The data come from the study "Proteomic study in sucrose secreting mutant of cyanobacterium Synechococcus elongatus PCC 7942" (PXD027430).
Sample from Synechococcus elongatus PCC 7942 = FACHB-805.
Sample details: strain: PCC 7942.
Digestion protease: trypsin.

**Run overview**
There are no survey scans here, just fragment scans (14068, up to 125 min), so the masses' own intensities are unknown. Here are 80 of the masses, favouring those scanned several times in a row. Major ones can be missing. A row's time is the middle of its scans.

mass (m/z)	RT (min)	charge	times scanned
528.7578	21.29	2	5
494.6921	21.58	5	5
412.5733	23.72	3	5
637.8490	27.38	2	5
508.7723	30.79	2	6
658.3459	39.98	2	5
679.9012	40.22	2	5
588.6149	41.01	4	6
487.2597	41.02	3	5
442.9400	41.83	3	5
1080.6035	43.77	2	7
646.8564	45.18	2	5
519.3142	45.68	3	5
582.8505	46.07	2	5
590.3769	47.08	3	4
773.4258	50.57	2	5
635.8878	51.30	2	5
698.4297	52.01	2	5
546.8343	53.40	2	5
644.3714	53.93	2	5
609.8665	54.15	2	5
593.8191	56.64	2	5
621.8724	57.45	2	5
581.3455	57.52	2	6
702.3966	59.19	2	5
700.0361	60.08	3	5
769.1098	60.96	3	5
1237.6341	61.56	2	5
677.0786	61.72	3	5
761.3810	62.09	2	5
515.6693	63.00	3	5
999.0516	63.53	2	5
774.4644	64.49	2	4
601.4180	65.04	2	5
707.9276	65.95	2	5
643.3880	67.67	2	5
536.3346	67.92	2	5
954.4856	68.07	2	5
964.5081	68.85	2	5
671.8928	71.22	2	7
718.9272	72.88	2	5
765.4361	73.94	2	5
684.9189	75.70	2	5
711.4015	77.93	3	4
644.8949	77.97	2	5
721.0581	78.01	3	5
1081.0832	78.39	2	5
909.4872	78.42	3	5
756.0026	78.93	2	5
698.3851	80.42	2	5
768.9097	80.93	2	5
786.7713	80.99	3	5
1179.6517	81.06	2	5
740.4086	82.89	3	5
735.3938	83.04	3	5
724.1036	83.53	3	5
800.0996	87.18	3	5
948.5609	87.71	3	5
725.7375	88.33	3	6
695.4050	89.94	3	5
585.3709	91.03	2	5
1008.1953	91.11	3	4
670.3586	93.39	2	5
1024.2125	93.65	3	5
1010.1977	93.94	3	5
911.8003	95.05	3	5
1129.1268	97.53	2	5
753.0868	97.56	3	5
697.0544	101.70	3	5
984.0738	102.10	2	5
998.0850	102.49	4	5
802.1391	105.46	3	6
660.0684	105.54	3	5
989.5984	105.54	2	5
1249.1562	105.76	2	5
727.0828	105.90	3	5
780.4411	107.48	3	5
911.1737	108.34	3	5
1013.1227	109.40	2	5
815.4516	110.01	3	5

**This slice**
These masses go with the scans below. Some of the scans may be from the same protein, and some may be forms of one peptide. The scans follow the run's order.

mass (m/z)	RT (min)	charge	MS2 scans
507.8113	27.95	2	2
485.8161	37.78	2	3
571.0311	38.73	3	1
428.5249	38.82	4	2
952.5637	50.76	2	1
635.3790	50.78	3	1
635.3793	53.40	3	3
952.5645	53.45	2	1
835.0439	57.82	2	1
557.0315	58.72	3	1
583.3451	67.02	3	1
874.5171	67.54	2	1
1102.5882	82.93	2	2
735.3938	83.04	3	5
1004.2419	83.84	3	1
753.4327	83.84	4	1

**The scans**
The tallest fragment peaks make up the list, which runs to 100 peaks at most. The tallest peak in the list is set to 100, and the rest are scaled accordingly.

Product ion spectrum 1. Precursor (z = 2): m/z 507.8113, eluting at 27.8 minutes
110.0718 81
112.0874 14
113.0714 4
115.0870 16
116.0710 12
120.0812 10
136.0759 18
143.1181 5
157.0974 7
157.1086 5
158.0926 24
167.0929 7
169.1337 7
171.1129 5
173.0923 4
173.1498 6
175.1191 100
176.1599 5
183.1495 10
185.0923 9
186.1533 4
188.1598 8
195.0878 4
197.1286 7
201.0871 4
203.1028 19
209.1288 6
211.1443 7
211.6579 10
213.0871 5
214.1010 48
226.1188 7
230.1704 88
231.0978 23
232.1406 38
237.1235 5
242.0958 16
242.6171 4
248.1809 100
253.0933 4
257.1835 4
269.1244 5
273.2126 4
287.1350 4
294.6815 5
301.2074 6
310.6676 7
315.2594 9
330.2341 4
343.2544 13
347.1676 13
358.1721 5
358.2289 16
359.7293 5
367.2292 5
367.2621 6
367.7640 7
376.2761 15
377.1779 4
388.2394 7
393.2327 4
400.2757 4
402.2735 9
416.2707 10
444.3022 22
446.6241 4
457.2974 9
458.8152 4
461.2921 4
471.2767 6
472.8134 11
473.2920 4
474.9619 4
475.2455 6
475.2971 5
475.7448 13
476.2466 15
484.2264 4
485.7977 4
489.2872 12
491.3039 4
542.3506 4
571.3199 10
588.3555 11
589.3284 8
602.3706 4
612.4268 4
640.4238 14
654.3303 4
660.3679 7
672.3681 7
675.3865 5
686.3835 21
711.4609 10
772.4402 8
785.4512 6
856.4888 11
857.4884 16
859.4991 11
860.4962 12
Suggested sequence: (tmt)-LTPVAER (prob. 98%)
Peak assignments: immonium R-NH3 (112.0874), y1-H2O (157.1086), y1-NH3 (158.0926), y1 (175.1191), cleaved tag (230.1704), y2-NH3 (287.1350), a1 (315.2594), b1 (343.2544), y3-NH3 (358.1721), b2 (444.3022), y5 (571.3199), a4 (612.4268), b4 (640.4238), y6 (672.3681), b5 (711.4609)

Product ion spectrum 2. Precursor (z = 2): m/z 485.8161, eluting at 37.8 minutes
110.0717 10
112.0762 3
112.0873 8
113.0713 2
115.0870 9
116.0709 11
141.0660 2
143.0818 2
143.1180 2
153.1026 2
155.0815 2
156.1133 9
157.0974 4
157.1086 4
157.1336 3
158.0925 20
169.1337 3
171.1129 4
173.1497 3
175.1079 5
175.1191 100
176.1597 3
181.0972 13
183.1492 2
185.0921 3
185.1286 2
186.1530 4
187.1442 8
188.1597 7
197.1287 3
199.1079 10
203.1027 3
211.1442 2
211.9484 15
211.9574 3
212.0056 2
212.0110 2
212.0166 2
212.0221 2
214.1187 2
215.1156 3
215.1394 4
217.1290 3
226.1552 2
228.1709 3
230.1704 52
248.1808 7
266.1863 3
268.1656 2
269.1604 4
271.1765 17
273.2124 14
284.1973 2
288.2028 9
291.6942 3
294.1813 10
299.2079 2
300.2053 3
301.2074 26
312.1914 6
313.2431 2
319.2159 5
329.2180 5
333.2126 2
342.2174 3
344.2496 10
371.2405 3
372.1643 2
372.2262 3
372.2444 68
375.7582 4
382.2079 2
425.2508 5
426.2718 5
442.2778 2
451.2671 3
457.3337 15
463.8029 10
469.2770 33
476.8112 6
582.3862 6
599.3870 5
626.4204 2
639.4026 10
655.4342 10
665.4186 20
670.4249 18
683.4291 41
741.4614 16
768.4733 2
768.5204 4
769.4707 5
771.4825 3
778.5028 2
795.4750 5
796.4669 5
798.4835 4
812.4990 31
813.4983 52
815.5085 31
Suggested sequence: (tmt)-AALPTIR (prob. 95%)
Peak assignments: immonium R-NH3 (112.0873), y1-H2O (157.1086), int(AL-CO) (157.1336), y1-NH3 (158.0925), int(PT-CO) (171.1129), y1 (175.1191), int(PT-H2O) (181.0972), int(LP-CO) (183.1492), int(AL) (185.1286), int(TI-CO) (187.1442), int(TI-H2O) (197.1287), int(PT) (199.1079), int(LP) (211.1442), int(TI) (215.1394), cleaved tag (230.1704), y2-NH3 (271.1765), a1 (273.2124), y2 (288.2028), int(LPT-H2O) (294.1813), b1 (301.2074), int(LPT) (312.1914), a2 (344.2496), y3-H2O (371.2405), y3-NH3 (372.2262), b2 (372.2444), a3 (457.3337), y4-NH3 (469.2770), precursor-H2O 2+ (476.8112), b4 (582.3862), y5 (599.3870), a5 (655.4342), b5-H2O (665.4186), y6 (670.4249), b5 (683.4291), b6-H2O (778.5028)

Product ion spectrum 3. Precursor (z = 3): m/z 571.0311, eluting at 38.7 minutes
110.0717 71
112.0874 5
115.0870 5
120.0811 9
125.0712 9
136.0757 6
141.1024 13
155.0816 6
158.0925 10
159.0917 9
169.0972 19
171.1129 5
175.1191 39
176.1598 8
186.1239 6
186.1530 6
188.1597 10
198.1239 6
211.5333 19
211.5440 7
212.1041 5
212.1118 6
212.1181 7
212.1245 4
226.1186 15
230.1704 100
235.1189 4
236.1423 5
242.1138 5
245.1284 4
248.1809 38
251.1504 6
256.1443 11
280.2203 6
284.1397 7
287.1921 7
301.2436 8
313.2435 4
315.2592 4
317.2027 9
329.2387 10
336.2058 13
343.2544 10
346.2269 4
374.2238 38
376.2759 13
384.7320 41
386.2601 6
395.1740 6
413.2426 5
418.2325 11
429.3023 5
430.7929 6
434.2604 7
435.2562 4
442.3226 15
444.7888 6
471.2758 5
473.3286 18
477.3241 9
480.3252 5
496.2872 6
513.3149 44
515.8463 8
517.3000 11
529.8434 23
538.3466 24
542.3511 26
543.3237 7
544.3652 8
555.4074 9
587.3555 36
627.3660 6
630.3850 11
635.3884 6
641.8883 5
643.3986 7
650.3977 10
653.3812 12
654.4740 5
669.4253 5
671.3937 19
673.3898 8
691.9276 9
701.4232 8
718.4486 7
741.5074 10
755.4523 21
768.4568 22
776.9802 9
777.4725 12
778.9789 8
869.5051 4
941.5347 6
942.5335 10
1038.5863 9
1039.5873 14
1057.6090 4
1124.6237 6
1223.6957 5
Suggested sequence: (tmt)-VILVSHFGRPK(tmt) (prob. 99%)
Peak assignments: immonium H (110.0717), immonium R-NH3 (112.0874), immonium F (120.0811), cleaved tag (230.1704), a1 (301.2436), b1 (329.2387), y1 (376.2759), b2 (442.3226), y2 (473.3286), b3 (555.4074), y9 2+ (635.3884), b4 (654.4740), y4-NH3 (669.4253), y10 2+ (691.9276), b5 (741.5074), y7 (1057.6090)

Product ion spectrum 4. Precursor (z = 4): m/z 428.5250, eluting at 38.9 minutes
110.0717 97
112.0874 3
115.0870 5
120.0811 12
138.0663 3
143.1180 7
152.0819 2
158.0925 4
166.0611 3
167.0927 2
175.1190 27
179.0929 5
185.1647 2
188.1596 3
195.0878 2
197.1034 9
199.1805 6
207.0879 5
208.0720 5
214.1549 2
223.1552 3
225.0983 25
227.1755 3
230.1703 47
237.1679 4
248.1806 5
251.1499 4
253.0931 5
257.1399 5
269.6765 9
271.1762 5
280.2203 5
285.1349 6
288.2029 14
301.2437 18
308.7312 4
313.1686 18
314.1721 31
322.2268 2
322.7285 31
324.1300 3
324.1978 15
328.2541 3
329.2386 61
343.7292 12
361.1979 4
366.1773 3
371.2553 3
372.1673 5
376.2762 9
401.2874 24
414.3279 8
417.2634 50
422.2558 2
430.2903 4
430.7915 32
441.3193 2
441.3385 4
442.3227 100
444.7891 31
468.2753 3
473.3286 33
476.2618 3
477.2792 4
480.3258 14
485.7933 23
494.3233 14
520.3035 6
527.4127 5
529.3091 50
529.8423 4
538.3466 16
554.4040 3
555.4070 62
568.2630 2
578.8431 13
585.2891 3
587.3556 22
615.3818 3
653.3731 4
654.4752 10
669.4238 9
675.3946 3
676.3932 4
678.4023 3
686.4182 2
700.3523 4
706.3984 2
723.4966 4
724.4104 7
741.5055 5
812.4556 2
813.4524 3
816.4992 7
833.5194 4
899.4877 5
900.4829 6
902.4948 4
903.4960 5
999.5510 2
The same neutral mass as scan 3, in a different charge state and at about the same time. Shared peaks include scan 3's b1, b2, b3, b4, b5, y1 and y2.
Suggested sequence: (tmt)-VILVSHFGRPK(tmt) (prob. 99%)
Peak assignments: immonium H (110.0717), immonium R-NH3 (112.0874), immonium F (120.0811), int(SH-CO) (197.1034), int(IL-CO) (199.1805), int(SH-H2O) (207.0879), int(SH) (225.0983), int(IL) (227.1755), cleaved tag (230.1703), y2 2+ (237.1679), int(HF-CO) (257.1399), int(HF) (285.1349), a1 (301.2437), y6 3+ (324.1978), b1 (329.2386), y4 2+ (343.7292), int(FGR) (361.1979), int(SHF) (372.1673), y1 (376.2762), a2 (414.3279), y5 2+ (417.2634), b2 (442.3227), y2 (473.3286), y6-NH3 2+ (477.2792), y6 2+ (485.7933), y7-H2O 2+ (520.3035), a3 (527.4127), y7 2+ (529.3091), b3 (555.4070), y8 2+ (578.8431), b4 (654.4752), y4-NH3 (669.4238), b5-H2O (723.4966), b5 (741.5055), y5-NH3 (816.4992), y5 (833.5194)
Likely also present: (tmt)-K(tmt)GPFVADHLLR (4+), giving y1 (175.1190), y2 (288.2029), y3 (401.2874), y4 (538.3466), y5 (653.3731), y6 (724.4104)

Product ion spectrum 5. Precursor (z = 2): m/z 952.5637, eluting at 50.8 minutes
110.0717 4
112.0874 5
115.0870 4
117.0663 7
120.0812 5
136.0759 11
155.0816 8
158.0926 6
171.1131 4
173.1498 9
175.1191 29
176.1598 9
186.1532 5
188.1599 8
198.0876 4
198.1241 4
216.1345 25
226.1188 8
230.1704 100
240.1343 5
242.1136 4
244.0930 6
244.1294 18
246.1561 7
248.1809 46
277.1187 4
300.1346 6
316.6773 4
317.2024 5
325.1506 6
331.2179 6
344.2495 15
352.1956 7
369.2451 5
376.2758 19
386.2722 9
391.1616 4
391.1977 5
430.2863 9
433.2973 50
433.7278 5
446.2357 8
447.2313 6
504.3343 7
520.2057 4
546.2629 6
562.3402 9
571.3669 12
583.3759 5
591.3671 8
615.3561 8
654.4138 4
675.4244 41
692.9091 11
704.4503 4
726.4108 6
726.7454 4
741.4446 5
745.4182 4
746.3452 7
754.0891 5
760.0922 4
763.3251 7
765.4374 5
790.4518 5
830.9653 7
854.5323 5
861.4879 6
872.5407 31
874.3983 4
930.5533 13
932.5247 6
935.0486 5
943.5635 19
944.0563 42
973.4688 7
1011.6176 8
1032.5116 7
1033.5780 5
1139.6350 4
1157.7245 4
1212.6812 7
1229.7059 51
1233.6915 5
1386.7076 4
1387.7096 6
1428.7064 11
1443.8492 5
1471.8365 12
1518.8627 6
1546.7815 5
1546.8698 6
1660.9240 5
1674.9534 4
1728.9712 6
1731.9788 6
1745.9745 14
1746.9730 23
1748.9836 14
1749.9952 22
Suggested sequence: (tmt)-RTLASLTAADLEGK(tmt) (prob. 99%)
Peak assignments: immonium R-NH3 (112.0874), int(TAA-H2O) (226.1188), cleaved tag (230.1704), int(TAA) (244.1294), y1 (376.2758), b1 (386.2722), y2 (433.2973), y3 (562.3402), b3-NH3 (583.3759), b10 2+ (615.3561), b4-NH3 (654.4138), y4 (675.4244), b5-NH3 (741.4446), y5 (790.4518), b6-NH3 (854.5323), y6 (861.4879), y7 (932.5247), precursor-H2O 2+ (943.5635), precursor-NH3 2+ (944.0563), y8 (1033.5780), b10-NH3 (1212.6812), b10 (1229.7059), y10 (1233.6915), b12 (1471.8365), y13 (1518.8627)

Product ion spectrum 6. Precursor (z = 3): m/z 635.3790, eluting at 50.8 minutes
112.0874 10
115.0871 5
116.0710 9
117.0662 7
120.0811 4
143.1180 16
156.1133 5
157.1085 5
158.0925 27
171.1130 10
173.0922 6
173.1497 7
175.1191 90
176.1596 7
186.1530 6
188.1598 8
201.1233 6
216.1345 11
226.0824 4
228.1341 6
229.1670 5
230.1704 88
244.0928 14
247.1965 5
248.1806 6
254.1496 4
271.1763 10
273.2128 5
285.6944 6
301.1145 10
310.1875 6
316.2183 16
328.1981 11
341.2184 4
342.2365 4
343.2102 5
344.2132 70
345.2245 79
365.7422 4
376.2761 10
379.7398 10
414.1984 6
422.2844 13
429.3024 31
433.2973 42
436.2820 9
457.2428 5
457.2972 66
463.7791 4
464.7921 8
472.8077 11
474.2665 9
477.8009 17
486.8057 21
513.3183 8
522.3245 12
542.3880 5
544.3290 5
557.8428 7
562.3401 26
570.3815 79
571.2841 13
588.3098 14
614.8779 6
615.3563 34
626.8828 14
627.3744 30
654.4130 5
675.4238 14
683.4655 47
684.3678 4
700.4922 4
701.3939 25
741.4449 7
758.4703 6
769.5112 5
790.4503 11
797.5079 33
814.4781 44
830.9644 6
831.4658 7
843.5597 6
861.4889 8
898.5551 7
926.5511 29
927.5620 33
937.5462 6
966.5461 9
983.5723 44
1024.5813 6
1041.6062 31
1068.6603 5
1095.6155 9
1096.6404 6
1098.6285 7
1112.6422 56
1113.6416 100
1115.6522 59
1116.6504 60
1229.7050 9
Same neutral mass as scan 5, at another charge and at about the same time. Shared peaks include scan 5's b10, b10 2+, y1, y2, y3, y4, y5 and y6.
Suggested sequence: (tmt)-RTLASLTAADLEGK(tmt) (prob. 90%)
Peak assignments: immonium R-NH3 (112.0874), cleaved tag (230.1704), y1 (376.2761), b5 2+ (379.7398), y2 (433.2973), b6 2+ (436.2820), b7-H2O 2+ (477.8009), b7 2+ (486.8057), b8-H2O 2+ (513.3183), b8 2+ (522.3245), y3-H2O (544.3290), b9 2+ (557.8428), y3 (562.3401), b10 2+ (615.3563), b4-NH3 (654.4130), y4 (675.4238), b5-NH3 (741.4449), b5 (758.4703), y5 (790.4503), y6 (861.4889), b10 (1229.7050)
Likely also present: (tmt)-NILLNEGIR (2+), giving y1 (175.1191), y3 (345.2245), b2 (457.2972), y4 (474.2665), b3 (570.3815), y5 (588.3098), b4 (683.4655), y6 (701.3939), b5 (797.5079), y7 (814.4781), b6 (926.5511), y8 (927.5620), b7 (983.5723)

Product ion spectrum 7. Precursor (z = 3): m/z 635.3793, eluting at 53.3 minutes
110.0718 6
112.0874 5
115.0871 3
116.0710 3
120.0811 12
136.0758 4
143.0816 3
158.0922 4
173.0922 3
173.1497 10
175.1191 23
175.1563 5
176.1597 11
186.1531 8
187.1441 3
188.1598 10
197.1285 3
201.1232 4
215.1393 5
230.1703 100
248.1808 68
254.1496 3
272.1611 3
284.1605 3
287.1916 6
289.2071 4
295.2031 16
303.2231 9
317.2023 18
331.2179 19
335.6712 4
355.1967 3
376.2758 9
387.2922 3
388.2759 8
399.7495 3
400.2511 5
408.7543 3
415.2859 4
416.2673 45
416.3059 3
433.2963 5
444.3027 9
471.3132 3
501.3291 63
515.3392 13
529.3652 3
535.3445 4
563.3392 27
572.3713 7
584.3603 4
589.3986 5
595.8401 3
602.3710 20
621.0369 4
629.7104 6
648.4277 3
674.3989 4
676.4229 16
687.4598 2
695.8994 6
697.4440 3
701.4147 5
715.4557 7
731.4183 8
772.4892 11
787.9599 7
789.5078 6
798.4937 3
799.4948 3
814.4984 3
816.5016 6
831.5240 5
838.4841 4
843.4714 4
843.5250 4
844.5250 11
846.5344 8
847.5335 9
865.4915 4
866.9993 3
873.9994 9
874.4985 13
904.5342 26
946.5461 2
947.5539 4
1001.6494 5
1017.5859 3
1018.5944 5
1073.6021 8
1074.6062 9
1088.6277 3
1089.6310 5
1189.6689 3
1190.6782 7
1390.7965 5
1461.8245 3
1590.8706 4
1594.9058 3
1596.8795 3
Suggested sequence: (tmt)-TLASLTAADLEGK(tmt)R (prob. 99%)
Peak assignments: immonium R-NH3 (112.0874), y1-NH3 (158.0922), y1 (175.1191), cleaved tag (230.1703), int(LAS-H2O) (254.1496), int(LAS) (272.1611), y3 2+ (295.2031), a1 (303.2231), b1 (331.2179), y5 2+ (416.2673), a2 (416.3059), b2 (444.3027), b3 (515.3392), y3-NH3 (572.3713), b4-H2O (584.3603), y3 (589.3986), b4 (602.3710), a5 (687.4598), b5-H2O (697.4440), y4-NH3 (701.4147), b5 (715.4557), b6-H2O (798.4937), y5-NH3 (814.4984), b6 (816.5016), y5 (831.5240), y6 (946.5461), y7 (1017.5859), b9 (1073.6021), b9 M+1 (1074.6062), y8 (1088.6277), y8 M+1 (1089.6310), y9 (1189.6689)

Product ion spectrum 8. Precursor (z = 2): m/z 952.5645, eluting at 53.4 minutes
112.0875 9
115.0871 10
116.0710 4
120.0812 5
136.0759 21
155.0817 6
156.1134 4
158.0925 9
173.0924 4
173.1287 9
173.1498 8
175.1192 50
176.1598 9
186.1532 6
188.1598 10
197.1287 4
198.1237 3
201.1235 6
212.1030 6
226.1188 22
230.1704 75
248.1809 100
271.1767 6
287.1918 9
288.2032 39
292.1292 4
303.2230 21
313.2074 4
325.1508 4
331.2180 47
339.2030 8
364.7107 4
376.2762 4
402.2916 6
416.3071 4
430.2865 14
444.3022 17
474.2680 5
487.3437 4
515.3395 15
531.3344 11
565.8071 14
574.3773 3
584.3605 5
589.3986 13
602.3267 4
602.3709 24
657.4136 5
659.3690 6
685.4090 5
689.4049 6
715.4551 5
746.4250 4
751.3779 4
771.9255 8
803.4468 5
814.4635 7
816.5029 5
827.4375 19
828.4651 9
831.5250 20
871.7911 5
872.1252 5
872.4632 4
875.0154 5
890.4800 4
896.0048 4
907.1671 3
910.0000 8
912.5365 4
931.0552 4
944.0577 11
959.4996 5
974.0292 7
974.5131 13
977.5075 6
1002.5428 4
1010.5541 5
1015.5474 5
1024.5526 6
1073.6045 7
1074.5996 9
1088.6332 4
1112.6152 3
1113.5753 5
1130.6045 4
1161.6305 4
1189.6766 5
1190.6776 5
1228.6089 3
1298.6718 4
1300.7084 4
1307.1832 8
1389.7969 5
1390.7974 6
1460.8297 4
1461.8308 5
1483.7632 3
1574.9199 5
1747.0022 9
Same neutral mass as scan 7, at another charge and at about the same time. Shared peaks include scan 7's b5, b6, b9, y1, y3, y5, y8 and y9.
Suggested sequence: (tmt)-TLASLTAADLEGK(tmt)R (prob. 99%)
Peak assignments: immonium R-NH3 (112.0875), y1-NH3 (158.0925), y1 (175.1192), cleaved tag (230.1704), a1 (303.2230), b1 (331.2180), a2 (416.3071), b2 (444.3022), a3 (487.3437), b3 (515.3395), a4 (574.3773), b4-H2O (584.3605), y3 (589.3986), b4 (602.3709), int(LEGK(tmt)) (657.4136), b5 (715.4551), b6 (816.5029), y5 (831.5250), precursor-NH3 2+ (944.0577), b9 (1073.6045), b9 M+1 (1074.5996), y8 (1088.6332), y9 (1189.6766), y9 M+1 (1190.6776), y11 (1389.7969), y11 M+1 (1390.7974), y12 (1460.8297), y12 M+1 (1461.8308)

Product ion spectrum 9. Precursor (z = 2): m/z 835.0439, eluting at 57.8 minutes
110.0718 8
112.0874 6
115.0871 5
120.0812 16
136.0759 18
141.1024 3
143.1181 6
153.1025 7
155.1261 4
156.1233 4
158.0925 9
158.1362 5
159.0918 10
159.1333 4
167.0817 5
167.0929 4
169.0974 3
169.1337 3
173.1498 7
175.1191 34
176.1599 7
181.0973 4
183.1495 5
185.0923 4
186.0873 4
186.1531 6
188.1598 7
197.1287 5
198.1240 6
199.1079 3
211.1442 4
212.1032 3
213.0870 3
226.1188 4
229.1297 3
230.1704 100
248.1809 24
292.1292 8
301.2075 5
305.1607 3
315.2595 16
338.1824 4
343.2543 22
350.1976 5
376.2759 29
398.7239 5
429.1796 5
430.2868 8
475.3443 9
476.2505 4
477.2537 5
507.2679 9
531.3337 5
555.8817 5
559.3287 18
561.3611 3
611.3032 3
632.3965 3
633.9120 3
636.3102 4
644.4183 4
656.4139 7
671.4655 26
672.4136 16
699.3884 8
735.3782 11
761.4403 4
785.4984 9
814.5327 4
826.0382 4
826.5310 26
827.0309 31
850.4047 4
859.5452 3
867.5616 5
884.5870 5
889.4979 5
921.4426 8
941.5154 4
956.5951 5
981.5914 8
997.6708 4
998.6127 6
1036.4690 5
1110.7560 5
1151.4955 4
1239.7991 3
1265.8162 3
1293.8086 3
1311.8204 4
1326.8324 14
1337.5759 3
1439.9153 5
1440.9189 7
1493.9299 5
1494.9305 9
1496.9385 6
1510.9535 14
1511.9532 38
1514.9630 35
Suggested sequence: (tmt)-LSELLGRPVVK(tmt) (prob. 99%)
Peak assignments: immonium R-NH3 (112.0874), cleaved tag (230.1704), a1 (315.2595), b1 (343.2543), y1 (376.2759), b2 (430.2868), y2 (475.3443), a3 (531.3337), y8 2+ (555.8817), b3 (559.3287), a4 (644.4183), y4 (671.4655), b4 (672.4136), b5 (785.4984), precursor-H2O 2+ (826.0382), precursor-NH3 2+ (826.5310), precursor-NH3 2+ M+1 (827.0309), y6-NH3 (867.5616), y6 (884.5870), b7-NH3 (981.5914), y7 (997.6708), b7 (998.6127), y8 (1110.7560), y9 (1239.7991), a10 (1265.8162), b10 (1293.8086), y10 (1326.8324)

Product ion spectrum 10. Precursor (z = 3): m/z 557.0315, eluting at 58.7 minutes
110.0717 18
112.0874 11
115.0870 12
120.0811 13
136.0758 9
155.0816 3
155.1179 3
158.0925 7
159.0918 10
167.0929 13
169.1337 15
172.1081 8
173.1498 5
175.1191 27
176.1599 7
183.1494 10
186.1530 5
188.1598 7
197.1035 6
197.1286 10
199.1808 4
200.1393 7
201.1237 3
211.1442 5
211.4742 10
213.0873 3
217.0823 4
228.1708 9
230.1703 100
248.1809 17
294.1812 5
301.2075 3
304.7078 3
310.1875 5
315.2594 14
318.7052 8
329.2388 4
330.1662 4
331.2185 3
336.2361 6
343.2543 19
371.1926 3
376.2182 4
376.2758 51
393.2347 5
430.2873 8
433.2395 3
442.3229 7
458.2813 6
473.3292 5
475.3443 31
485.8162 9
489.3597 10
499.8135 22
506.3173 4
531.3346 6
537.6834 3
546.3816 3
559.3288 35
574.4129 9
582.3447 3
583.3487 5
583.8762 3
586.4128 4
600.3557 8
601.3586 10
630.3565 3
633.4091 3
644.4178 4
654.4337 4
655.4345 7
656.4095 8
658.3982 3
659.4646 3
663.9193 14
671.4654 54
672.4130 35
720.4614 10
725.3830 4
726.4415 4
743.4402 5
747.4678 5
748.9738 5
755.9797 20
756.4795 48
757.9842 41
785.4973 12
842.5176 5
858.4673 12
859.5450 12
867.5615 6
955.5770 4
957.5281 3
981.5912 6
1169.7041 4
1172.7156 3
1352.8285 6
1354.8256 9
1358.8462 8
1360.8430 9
The same neutral mass as scan 9, in a different charge state. Shared peaks include that scan's b1, b2, b3, b4, b5, y1, y2 and y4.
Suggested sequence: (tmt)-LSELLGRPVVK(tmt) (prob. 99%)
Peak assignments: immonium R-NH3 (112.0874), cleaved tag (230.1703), a1 (315.2594), int(SEL) (330.1662), y4 2+ (336.2361), b1 (343.2543), y1 (376.2758), b2 (430.2873), y2 (475.3443), b7 2+ (499.8135), a3 (531.3346), b3 (559.3288), y3 (574.4129), a4 (644.4178), y4-NH3 (654.4337), y10 2+ (663.9193), y4 (671.4654), b4 (672.4130), b5 (785.4973), b6 (842.5176), y6-NH3 (867.5615), b7-NH3 (981.5912)

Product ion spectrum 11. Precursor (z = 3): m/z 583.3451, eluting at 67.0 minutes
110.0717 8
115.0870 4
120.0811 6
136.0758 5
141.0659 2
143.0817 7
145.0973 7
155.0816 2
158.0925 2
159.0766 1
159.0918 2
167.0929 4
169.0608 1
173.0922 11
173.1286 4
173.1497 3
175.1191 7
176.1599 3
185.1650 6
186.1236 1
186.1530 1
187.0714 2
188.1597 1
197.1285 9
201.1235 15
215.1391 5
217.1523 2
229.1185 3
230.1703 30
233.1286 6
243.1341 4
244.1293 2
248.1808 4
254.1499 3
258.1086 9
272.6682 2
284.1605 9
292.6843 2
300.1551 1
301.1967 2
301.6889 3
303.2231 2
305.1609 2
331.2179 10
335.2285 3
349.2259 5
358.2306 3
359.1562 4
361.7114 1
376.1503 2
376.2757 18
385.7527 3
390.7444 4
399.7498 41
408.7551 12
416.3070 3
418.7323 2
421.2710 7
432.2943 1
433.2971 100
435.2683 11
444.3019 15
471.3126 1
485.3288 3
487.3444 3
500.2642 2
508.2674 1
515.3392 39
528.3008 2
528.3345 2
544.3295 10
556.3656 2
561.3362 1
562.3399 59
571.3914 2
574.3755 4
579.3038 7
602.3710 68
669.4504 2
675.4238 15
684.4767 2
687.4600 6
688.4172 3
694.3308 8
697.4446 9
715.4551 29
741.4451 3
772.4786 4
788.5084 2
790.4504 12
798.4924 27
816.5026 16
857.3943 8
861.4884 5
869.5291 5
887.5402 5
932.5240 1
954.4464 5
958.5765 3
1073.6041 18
Relative to scan 5, the neutral mass is about 156.10 Da lighter. Shared peaks include scan 5's y1, y2, y3, y4, y5, y6 and y7. Moved by the same mass: scan 5's b10 to 1073.6041 (b9 here).
Suggested sequence: (tmt)-TLASLTAADLEGK(tmt) (prob. 99%)
Peak assignments: int(AA-CO) (115.0870), int(AS-H2O) (141.0659), int(AA) (143.0817), int(TA-CO) (145.0973), int(TA-H2O) (155.0816), int(AS) (159.0766), int(TA) (173.0922), int(SL-CO) (173.1286), int(AD) (187.0714), int(LT-H2O) (197.1285), int(SL) (201.1235), int(LT) (215.1391), y2 2+ (217.1523), int(DL) (229.1185), cleaved tag (230.1703), int(LE) (243.1341), int(TAA) (244.1293), int(AAD) (258.1086), y3-H2O 2+ (272.6682), int(ADL) (300.1551), a1 (303.2231), b1 (331.2179), int(TAAD) (359.1562), y1 (376.2757), a2 (416.3070), y2 (433.2971), b2 (444.3019), a3 (487.3444), b3 (515.3392), y3-H2O (544.3295), y3 (562.3399), a4 (574.3755), b4 (602.3710), y4 (675.4238), a5 (687.4600), b5-H2O (697.4446), b5 (715.4551), a6 (788.5084), y5 (790.4504), b6-H2O (798.4924), b6 (816.5026), y6 (861.4884), b7-H2O (869.5291), b7 (887.5402), y7 (932.5240), b8 (958.5765), b9 (1073.6041)

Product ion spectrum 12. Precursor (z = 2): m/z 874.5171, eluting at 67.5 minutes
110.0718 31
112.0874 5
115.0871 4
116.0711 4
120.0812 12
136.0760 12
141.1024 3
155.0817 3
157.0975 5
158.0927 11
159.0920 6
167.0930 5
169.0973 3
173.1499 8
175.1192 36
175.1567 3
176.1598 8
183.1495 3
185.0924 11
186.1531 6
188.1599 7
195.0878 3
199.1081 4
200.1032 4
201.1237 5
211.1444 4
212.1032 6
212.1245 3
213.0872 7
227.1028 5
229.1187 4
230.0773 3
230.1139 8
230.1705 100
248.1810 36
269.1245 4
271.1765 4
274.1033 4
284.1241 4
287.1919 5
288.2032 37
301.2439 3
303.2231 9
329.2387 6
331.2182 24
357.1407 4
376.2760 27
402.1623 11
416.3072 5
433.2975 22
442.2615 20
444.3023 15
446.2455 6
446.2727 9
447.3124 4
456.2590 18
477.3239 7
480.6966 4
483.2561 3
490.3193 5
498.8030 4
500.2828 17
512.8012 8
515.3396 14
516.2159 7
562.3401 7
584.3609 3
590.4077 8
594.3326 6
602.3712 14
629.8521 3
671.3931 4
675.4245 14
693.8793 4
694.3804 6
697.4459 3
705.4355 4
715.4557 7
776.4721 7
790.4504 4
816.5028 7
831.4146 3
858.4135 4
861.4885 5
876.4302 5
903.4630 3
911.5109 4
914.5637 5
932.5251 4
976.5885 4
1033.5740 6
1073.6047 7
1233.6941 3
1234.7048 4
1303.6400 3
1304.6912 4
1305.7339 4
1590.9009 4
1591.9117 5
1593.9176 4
Same neutral mass as scan 11, in a different charge state. Recurring here: scan 11's b9, y1, y2, y3, y4, y5, y6 and y7.
Suggested sequence: (tmt)-TLASLTAADLEGK(tmt) (prob. 99%)
Peak assignments: cleaved tag (230.1705), a1 (303.2231), b1 (331.2182), y1 (376.2760), a2 (416.3072), y2 (433.2975), b2 (444.3023), b3 (515.3396), y3 (562.3401), b4-H2O (584.3609), b4 (602.3712), y4 (675.4245), b5-H2O (697.4459), b5 (715.4557), y5 (790.4504), b6 (816.5028), y6 (861.4885), y7 (932.5251), y8 (1033.5740), b9 (1073.6047), y10 (1233.6941), y10 M+1 (1234.7048)

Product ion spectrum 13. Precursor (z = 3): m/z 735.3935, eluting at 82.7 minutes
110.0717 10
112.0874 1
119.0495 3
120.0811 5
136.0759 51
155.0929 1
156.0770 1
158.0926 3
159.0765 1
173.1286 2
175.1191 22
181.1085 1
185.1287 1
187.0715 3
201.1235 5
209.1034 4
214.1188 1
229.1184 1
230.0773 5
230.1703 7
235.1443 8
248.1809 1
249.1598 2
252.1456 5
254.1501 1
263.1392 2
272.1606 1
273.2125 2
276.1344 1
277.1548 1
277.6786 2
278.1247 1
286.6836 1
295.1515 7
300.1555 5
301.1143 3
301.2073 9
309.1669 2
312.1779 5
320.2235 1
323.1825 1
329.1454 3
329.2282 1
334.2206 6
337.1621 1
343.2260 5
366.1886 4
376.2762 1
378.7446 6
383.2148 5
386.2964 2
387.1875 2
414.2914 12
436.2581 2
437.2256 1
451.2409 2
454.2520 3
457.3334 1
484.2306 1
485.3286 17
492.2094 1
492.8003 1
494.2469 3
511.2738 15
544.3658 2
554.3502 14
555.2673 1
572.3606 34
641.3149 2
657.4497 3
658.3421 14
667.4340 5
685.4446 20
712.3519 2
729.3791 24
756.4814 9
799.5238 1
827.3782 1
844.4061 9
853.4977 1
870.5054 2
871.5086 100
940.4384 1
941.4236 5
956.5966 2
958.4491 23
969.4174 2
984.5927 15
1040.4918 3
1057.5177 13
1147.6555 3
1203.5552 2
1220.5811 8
Suggested sequence: (tmt)-ALASLADIYVNDAFGAAHR (prob. 99%)
Peak assignments: immonium H (110.0717), immonium R-NH3 (112.0874), immonium F (120.0811), immonium Y (136.0759), y1-NH3 (158.0926), int(AS) (159.0765), int(SL-CO) (173.1286), y1 (175.1191), int(AH-CO) (181.1085), int(LA) (185.1287), int(AD) (187.0715), int(SL) (201.1235), int(AH) (209.1034), int(VN) (214.1188), int(DI) (229.1184), int(ND) (230.0773), cleaved tag (230.1703), int(YV-CO) (235.1443), int(IY-CO) (249.1598), int(LAS-H2O) (254.1501), int(YV) (263.1392), int(LAS) (272.1606), a1 (273.2125), int(AFG) (276.1344), int(IY) (277.1548), y2-NH3 (295.1515), int(LAD) (300.1555), int(NDA) (301.1143), b1 (301.2073), y2 (312.1779), int(VND) (329.1454), int(GAAH) (337.1621), y3-NH3 (366.1886), y3 (383.2148), a2 (386.2964), int(SLAD) (387.1875), b2 (414.2914), y4-NH3 (437.2256), y4 (454.2520), a3 (457.3334), b3 (485.3286), int(YVND) (492.2094), y5-NH3 (494.2469), y5 (511.2738), a4 (544.3658), b4-H2O (554.3502), b4 (572.3606), y6-NH3 (641.3149), a5 (657.4497), y6 (658.3421), b5-H2O (667.4340), b5 (685.4446), y7-NH3 (712.3519), y7 (729.3791), b6 (756.4814), y8-NH3 (827.3782), y8 (844.4061), b7-H2O (853.4977), b7 (871.5086), y9-H2O (940.4384), y9-NH3 (941.4236), a8 (956.5966), y9 (958.4491), b8 (984.5927), y10-NH3 (1040.4918), y10 (1057.5177), b9 (1147.6555), y11-NH3 (1203.5552), y11 (1220.5811)

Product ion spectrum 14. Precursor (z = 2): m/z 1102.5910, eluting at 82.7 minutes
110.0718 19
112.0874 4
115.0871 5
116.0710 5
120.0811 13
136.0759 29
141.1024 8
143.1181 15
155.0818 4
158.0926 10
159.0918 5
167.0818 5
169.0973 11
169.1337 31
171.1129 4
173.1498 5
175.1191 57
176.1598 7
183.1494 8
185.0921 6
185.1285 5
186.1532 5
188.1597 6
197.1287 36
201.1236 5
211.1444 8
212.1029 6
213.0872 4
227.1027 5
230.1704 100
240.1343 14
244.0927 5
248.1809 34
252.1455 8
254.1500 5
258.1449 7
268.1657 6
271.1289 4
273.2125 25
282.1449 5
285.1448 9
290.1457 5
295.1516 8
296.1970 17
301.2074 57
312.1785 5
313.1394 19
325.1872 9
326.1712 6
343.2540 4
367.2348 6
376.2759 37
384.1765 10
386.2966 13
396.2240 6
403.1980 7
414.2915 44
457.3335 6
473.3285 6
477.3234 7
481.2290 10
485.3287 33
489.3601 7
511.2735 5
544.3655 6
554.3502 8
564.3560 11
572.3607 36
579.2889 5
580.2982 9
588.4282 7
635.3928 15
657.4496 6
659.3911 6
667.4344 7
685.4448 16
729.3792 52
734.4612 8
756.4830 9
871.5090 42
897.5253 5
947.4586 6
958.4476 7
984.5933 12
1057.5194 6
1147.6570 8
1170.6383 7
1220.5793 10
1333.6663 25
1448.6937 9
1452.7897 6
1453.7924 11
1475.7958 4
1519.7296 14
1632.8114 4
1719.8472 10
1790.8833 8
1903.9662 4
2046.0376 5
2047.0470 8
The same neutral mass as scan 13, in a different charge state and at about the same time. Recurring here: that scan's b9, y1, y2, y5, y7, y9, y10 and y11.
Suggested sequence: (tmt)-ALASLADIYVNDAFGAAHR (prob. 99%)
Peak assignments: immonium H (110.0718), immonium R-NH3 (112.0874), immonium F (120.0811), immonium Y (136.0759), y1-NH3 (158.0926), y1 (175.1191), int(LA) (185.1285), int(SL) (201.1236), cleaved tag (230.1704), a1 (273.2125), y2-NH3 (295.1516), b1 (301.2074), y2 (312.1785), a2 (386.2966), b2 (414.2915), a3 (457.3335), b3 (485.3287), y5 (511.2735), a4 (544.3655), b4-H2O (554.3502), b4 (572.3607), a5 (657.4496), b5-H2O (667.4344), b5 (685.4448), y7 (729.3792), b6 (756.4830), b7 (871.5090), y9 (958.4476), b8 (984.5933), y10 (1057.5194), b9 (1147.6570), y11 (1220.5793), y12 (1333.6663), y13 (1448.6937), b12 (1475.7958), y14 (1519.7296), y15 (1632.8114), y16 (1719.8472), y17 (1790.8833), y18 (1903.9662)

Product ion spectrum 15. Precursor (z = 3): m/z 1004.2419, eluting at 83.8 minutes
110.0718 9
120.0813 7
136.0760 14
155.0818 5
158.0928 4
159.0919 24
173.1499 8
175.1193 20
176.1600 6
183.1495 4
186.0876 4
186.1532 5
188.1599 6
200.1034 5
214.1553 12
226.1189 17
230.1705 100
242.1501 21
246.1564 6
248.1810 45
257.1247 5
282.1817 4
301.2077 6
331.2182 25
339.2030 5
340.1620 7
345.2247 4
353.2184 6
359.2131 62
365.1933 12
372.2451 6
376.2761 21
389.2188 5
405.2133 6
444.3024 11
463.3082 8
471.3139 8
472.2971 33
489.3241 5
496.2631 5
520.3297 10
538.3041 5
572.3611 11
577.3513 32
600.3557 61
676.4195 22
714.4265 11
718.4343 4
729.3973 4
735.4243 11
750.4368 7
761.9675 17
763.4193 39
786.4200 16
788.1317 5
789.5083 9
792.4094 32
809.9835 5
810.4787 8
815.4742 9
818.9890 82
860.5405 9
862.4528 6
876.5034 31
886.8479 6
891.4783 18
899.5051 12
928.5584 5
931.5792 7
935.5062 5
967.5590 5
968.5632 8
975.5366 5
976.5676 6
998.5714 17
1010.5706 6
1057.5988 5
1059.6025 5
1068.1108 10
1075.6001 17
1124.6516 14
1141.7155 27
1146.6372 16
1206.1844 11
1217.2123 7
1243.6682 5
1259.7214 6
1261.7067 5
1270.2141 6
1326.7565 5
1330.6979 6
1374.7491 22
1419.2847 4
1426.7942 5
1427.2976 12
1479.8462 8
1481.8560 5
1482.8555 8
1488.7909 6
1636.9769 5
Suggested sequence: (tmt)-ELQYLQAAIDNPQRPLAAIVGGSK(tmt) (prob. 99%)
Peak assignments: immonium Y (136.0760), int(QA) (200.1034), int(LQ-CO) (214.1553), int(PQ) (226.1189), cleaved tag (230.1705), int(LQ) (242.1501), int(PLA) (282.1817), a1 (331.2182), int(NPQ) (340.1620), int(PLAA) (353.2184), b1 (359.2131), y1 (376.2761), int(LQY) (405.2133), a2 (444.3024), y2 (463.3082), b2 (472.2971), int(NPQR) (496.2631), y3 (520.3297), a3 (572.3611), y4 (577.3513), b3 (600.3557), y5 (676.4195), a4 (735.4243), y13 2+ (761.9675), b4 (763.4193), y6 (789.5083), y14-H2O 2+ (809.9835), y14-NH3 2+ (810.4787), y14 2+ (818.9890), y7 (860.5405), b5 (876.5034), y8 (931.5792), b14 2+ (935.5062), y17 2+ (968.5632), precursor-NH3 3+ (998.5714), b7-H2O (1057.5988), y19-NH3 2+ (1059.6025), y19 2+ (1068.1108), b7 (1075.6001), y20 2+ (1124.6516), y10 (1141.7155), b8 (1146.6372), y21 2+ (1206.1844), b9 (1259.7214), y22-NH3 2+ (1261.7067), y22 2+ (1270.2141), y23 2+ (1326.7565), b10 (1374.7491), b11 (1488.7909), y14 (1636.9769)

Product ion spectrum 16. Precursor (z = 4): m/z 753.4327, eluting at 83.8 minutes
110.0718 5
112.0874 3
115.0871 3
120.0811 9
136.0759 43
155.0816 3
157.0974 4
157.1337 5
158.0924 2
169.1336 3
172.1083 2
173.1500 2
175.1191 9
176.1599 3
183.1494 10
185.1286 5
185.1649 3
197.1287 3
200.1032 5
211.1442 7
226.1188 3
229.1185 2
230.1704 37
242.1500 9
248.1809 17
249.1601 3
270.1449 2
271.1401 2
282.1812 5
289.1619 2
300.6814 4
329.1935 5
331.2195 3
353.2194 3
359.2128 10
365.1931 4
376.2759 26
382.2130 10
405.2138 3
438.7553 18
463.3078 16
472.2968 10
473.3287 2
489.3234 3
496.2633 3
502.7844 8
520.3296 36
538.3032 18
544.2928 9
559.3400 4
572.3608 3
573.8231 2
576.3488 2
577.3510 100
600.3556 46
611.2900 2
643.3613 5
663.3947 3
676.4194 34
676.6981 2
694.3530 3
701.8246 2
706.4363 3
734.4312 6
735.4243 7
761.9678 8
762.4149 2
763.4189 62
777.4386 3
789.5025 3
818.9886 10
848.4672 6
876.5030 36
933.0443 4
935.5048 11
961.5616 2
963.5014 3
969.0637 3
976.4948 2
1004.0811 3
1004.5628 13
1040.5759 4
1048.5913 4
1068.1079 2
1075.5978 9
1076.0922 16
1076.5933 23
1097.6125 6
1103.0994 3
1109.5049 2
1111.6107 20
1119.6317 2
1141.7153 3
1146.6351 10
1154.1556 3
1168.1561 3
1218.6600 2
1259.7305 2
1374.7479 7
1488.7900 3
The same neutral mass as scan 15, at another charge and at about the same time. The peaks in common include that scan's y3, y4, y5, y6, y10, y13 2+, y14 2+ and y19 2+.
Suggested sequence: (tmt)-ELQYLQAAIDNPQRPLAAIVGGSK(tmt) (prob. 99%)
Peak assignments: immonium R-NH3 (112.0874), immonium Y (136.0759), int(VG) (157.0974), int(AI-CO) (157.1337), int(QA-CO) (172.1083), int(PL-CO) (183.1494), int(AI) (185.1286), int(QA) (200.1032), int(PL) (211.1442), int(PQ) (226.1188), int(ID) (229.1185), cleaved tag (230.1704), int(LQ) (242.1500), int(QAA) (271.1401), int(PLA) (282.1812), a1 (331.2195), int(PLAA) (353.2194), b1 (359.2128), y1 (376.2759), int(LQY) (405.2138), y2 (463.3078), b2 (472.2968), int(NPQR) (496.2633), y3 (520.3296), y4-H2O (559.3400), a3 (572.3608), y4 (577.3510), b3 (600.3556), int(PQRPLA) (663.3947), y5 (676.4194), a4 (735.4243), y13 2+ (761.9678), b4 (763.4189), y6 (789.5025), y14 2+ (818.9886), b5 (876.5030), y16 2+ (933.0443), b14 2+ (935.5048), y18 2+ (1004.0811), b6 (1004.5628), b16 2+ (1040.5759), y19 2+ (1068.1079), b7 (1075.5978), b17 2+ (1076.0922), b17 2+ M+1 (1076.5933), b18-NH3 2+ (1103.0994), b18 2+ (1111.6107), y10 (1141.7153), b8 (1146.6351), b19 2+ (1168.1561), b9 (1259.7305), b10 (1374.7479), b11 (1488.7900)

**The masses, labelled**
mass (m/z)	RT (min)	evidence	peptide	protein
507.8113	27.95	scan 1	(tmt)-LTPVAER	pgk
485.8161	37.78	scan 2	(tmt)-AALPTIR	pgk
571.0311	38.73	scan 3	(tmt)-VILVSHFGRPK(tmt)	pgk
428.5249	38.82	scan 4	(tmt)-VILVSHFGRPK(tmt)	pgk
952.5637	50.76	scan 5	(tmt)-RTLASLTAADLEGK(tmt)	pgk
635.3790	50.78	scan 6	(tmt)-RTLASLTAADLEGK(tmt)	pgk
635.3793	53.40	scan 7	(tmt)-TLASLTAADLEGK(tmt)R	pgk
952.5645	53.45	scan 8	(tmt)-TLASLTAADLEGK(tmt)R	pgk
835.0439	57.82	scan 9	(tmt)-LSELLGRPVVK(tmt)	pgk
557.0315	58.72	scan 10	(tmt)-LSELLGRPVVK(tmt)	pgk
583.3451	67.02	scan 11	(tmt)-TLASLTAADLEGK(tmt)	pgk
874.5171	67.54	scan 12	(tmt)-TLASLTAADLEGK(tmt)	pgk
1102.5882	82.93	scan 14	(tmt)-ALASLADIYVNDAFGAAHR	pgk
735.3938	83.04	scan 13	(tmt)-ALASLADIYVNDAFGAAHR	pgk
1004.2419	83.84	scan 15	(tmt)-ELQYLQAAIDNPQRPLAAIVGGSK(tmt)	pgk
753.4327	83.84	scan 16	(tmt)-ELQYLQAAIDNPQRPLAAIVGGSK(tmt)	pgk

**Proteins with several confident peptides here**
- Scans 1, 2, 3, 4, 5, 6, 7, 8, 9, 10, 11, 12, 13, 14, 15 and 16: 9 peptides of Phosphoglycerate kinase (pgk, Q31P73). These scans cover residues 4-18, 43-49, 58-68, 77-94, 137-155 and 179-202 of its 402 residues.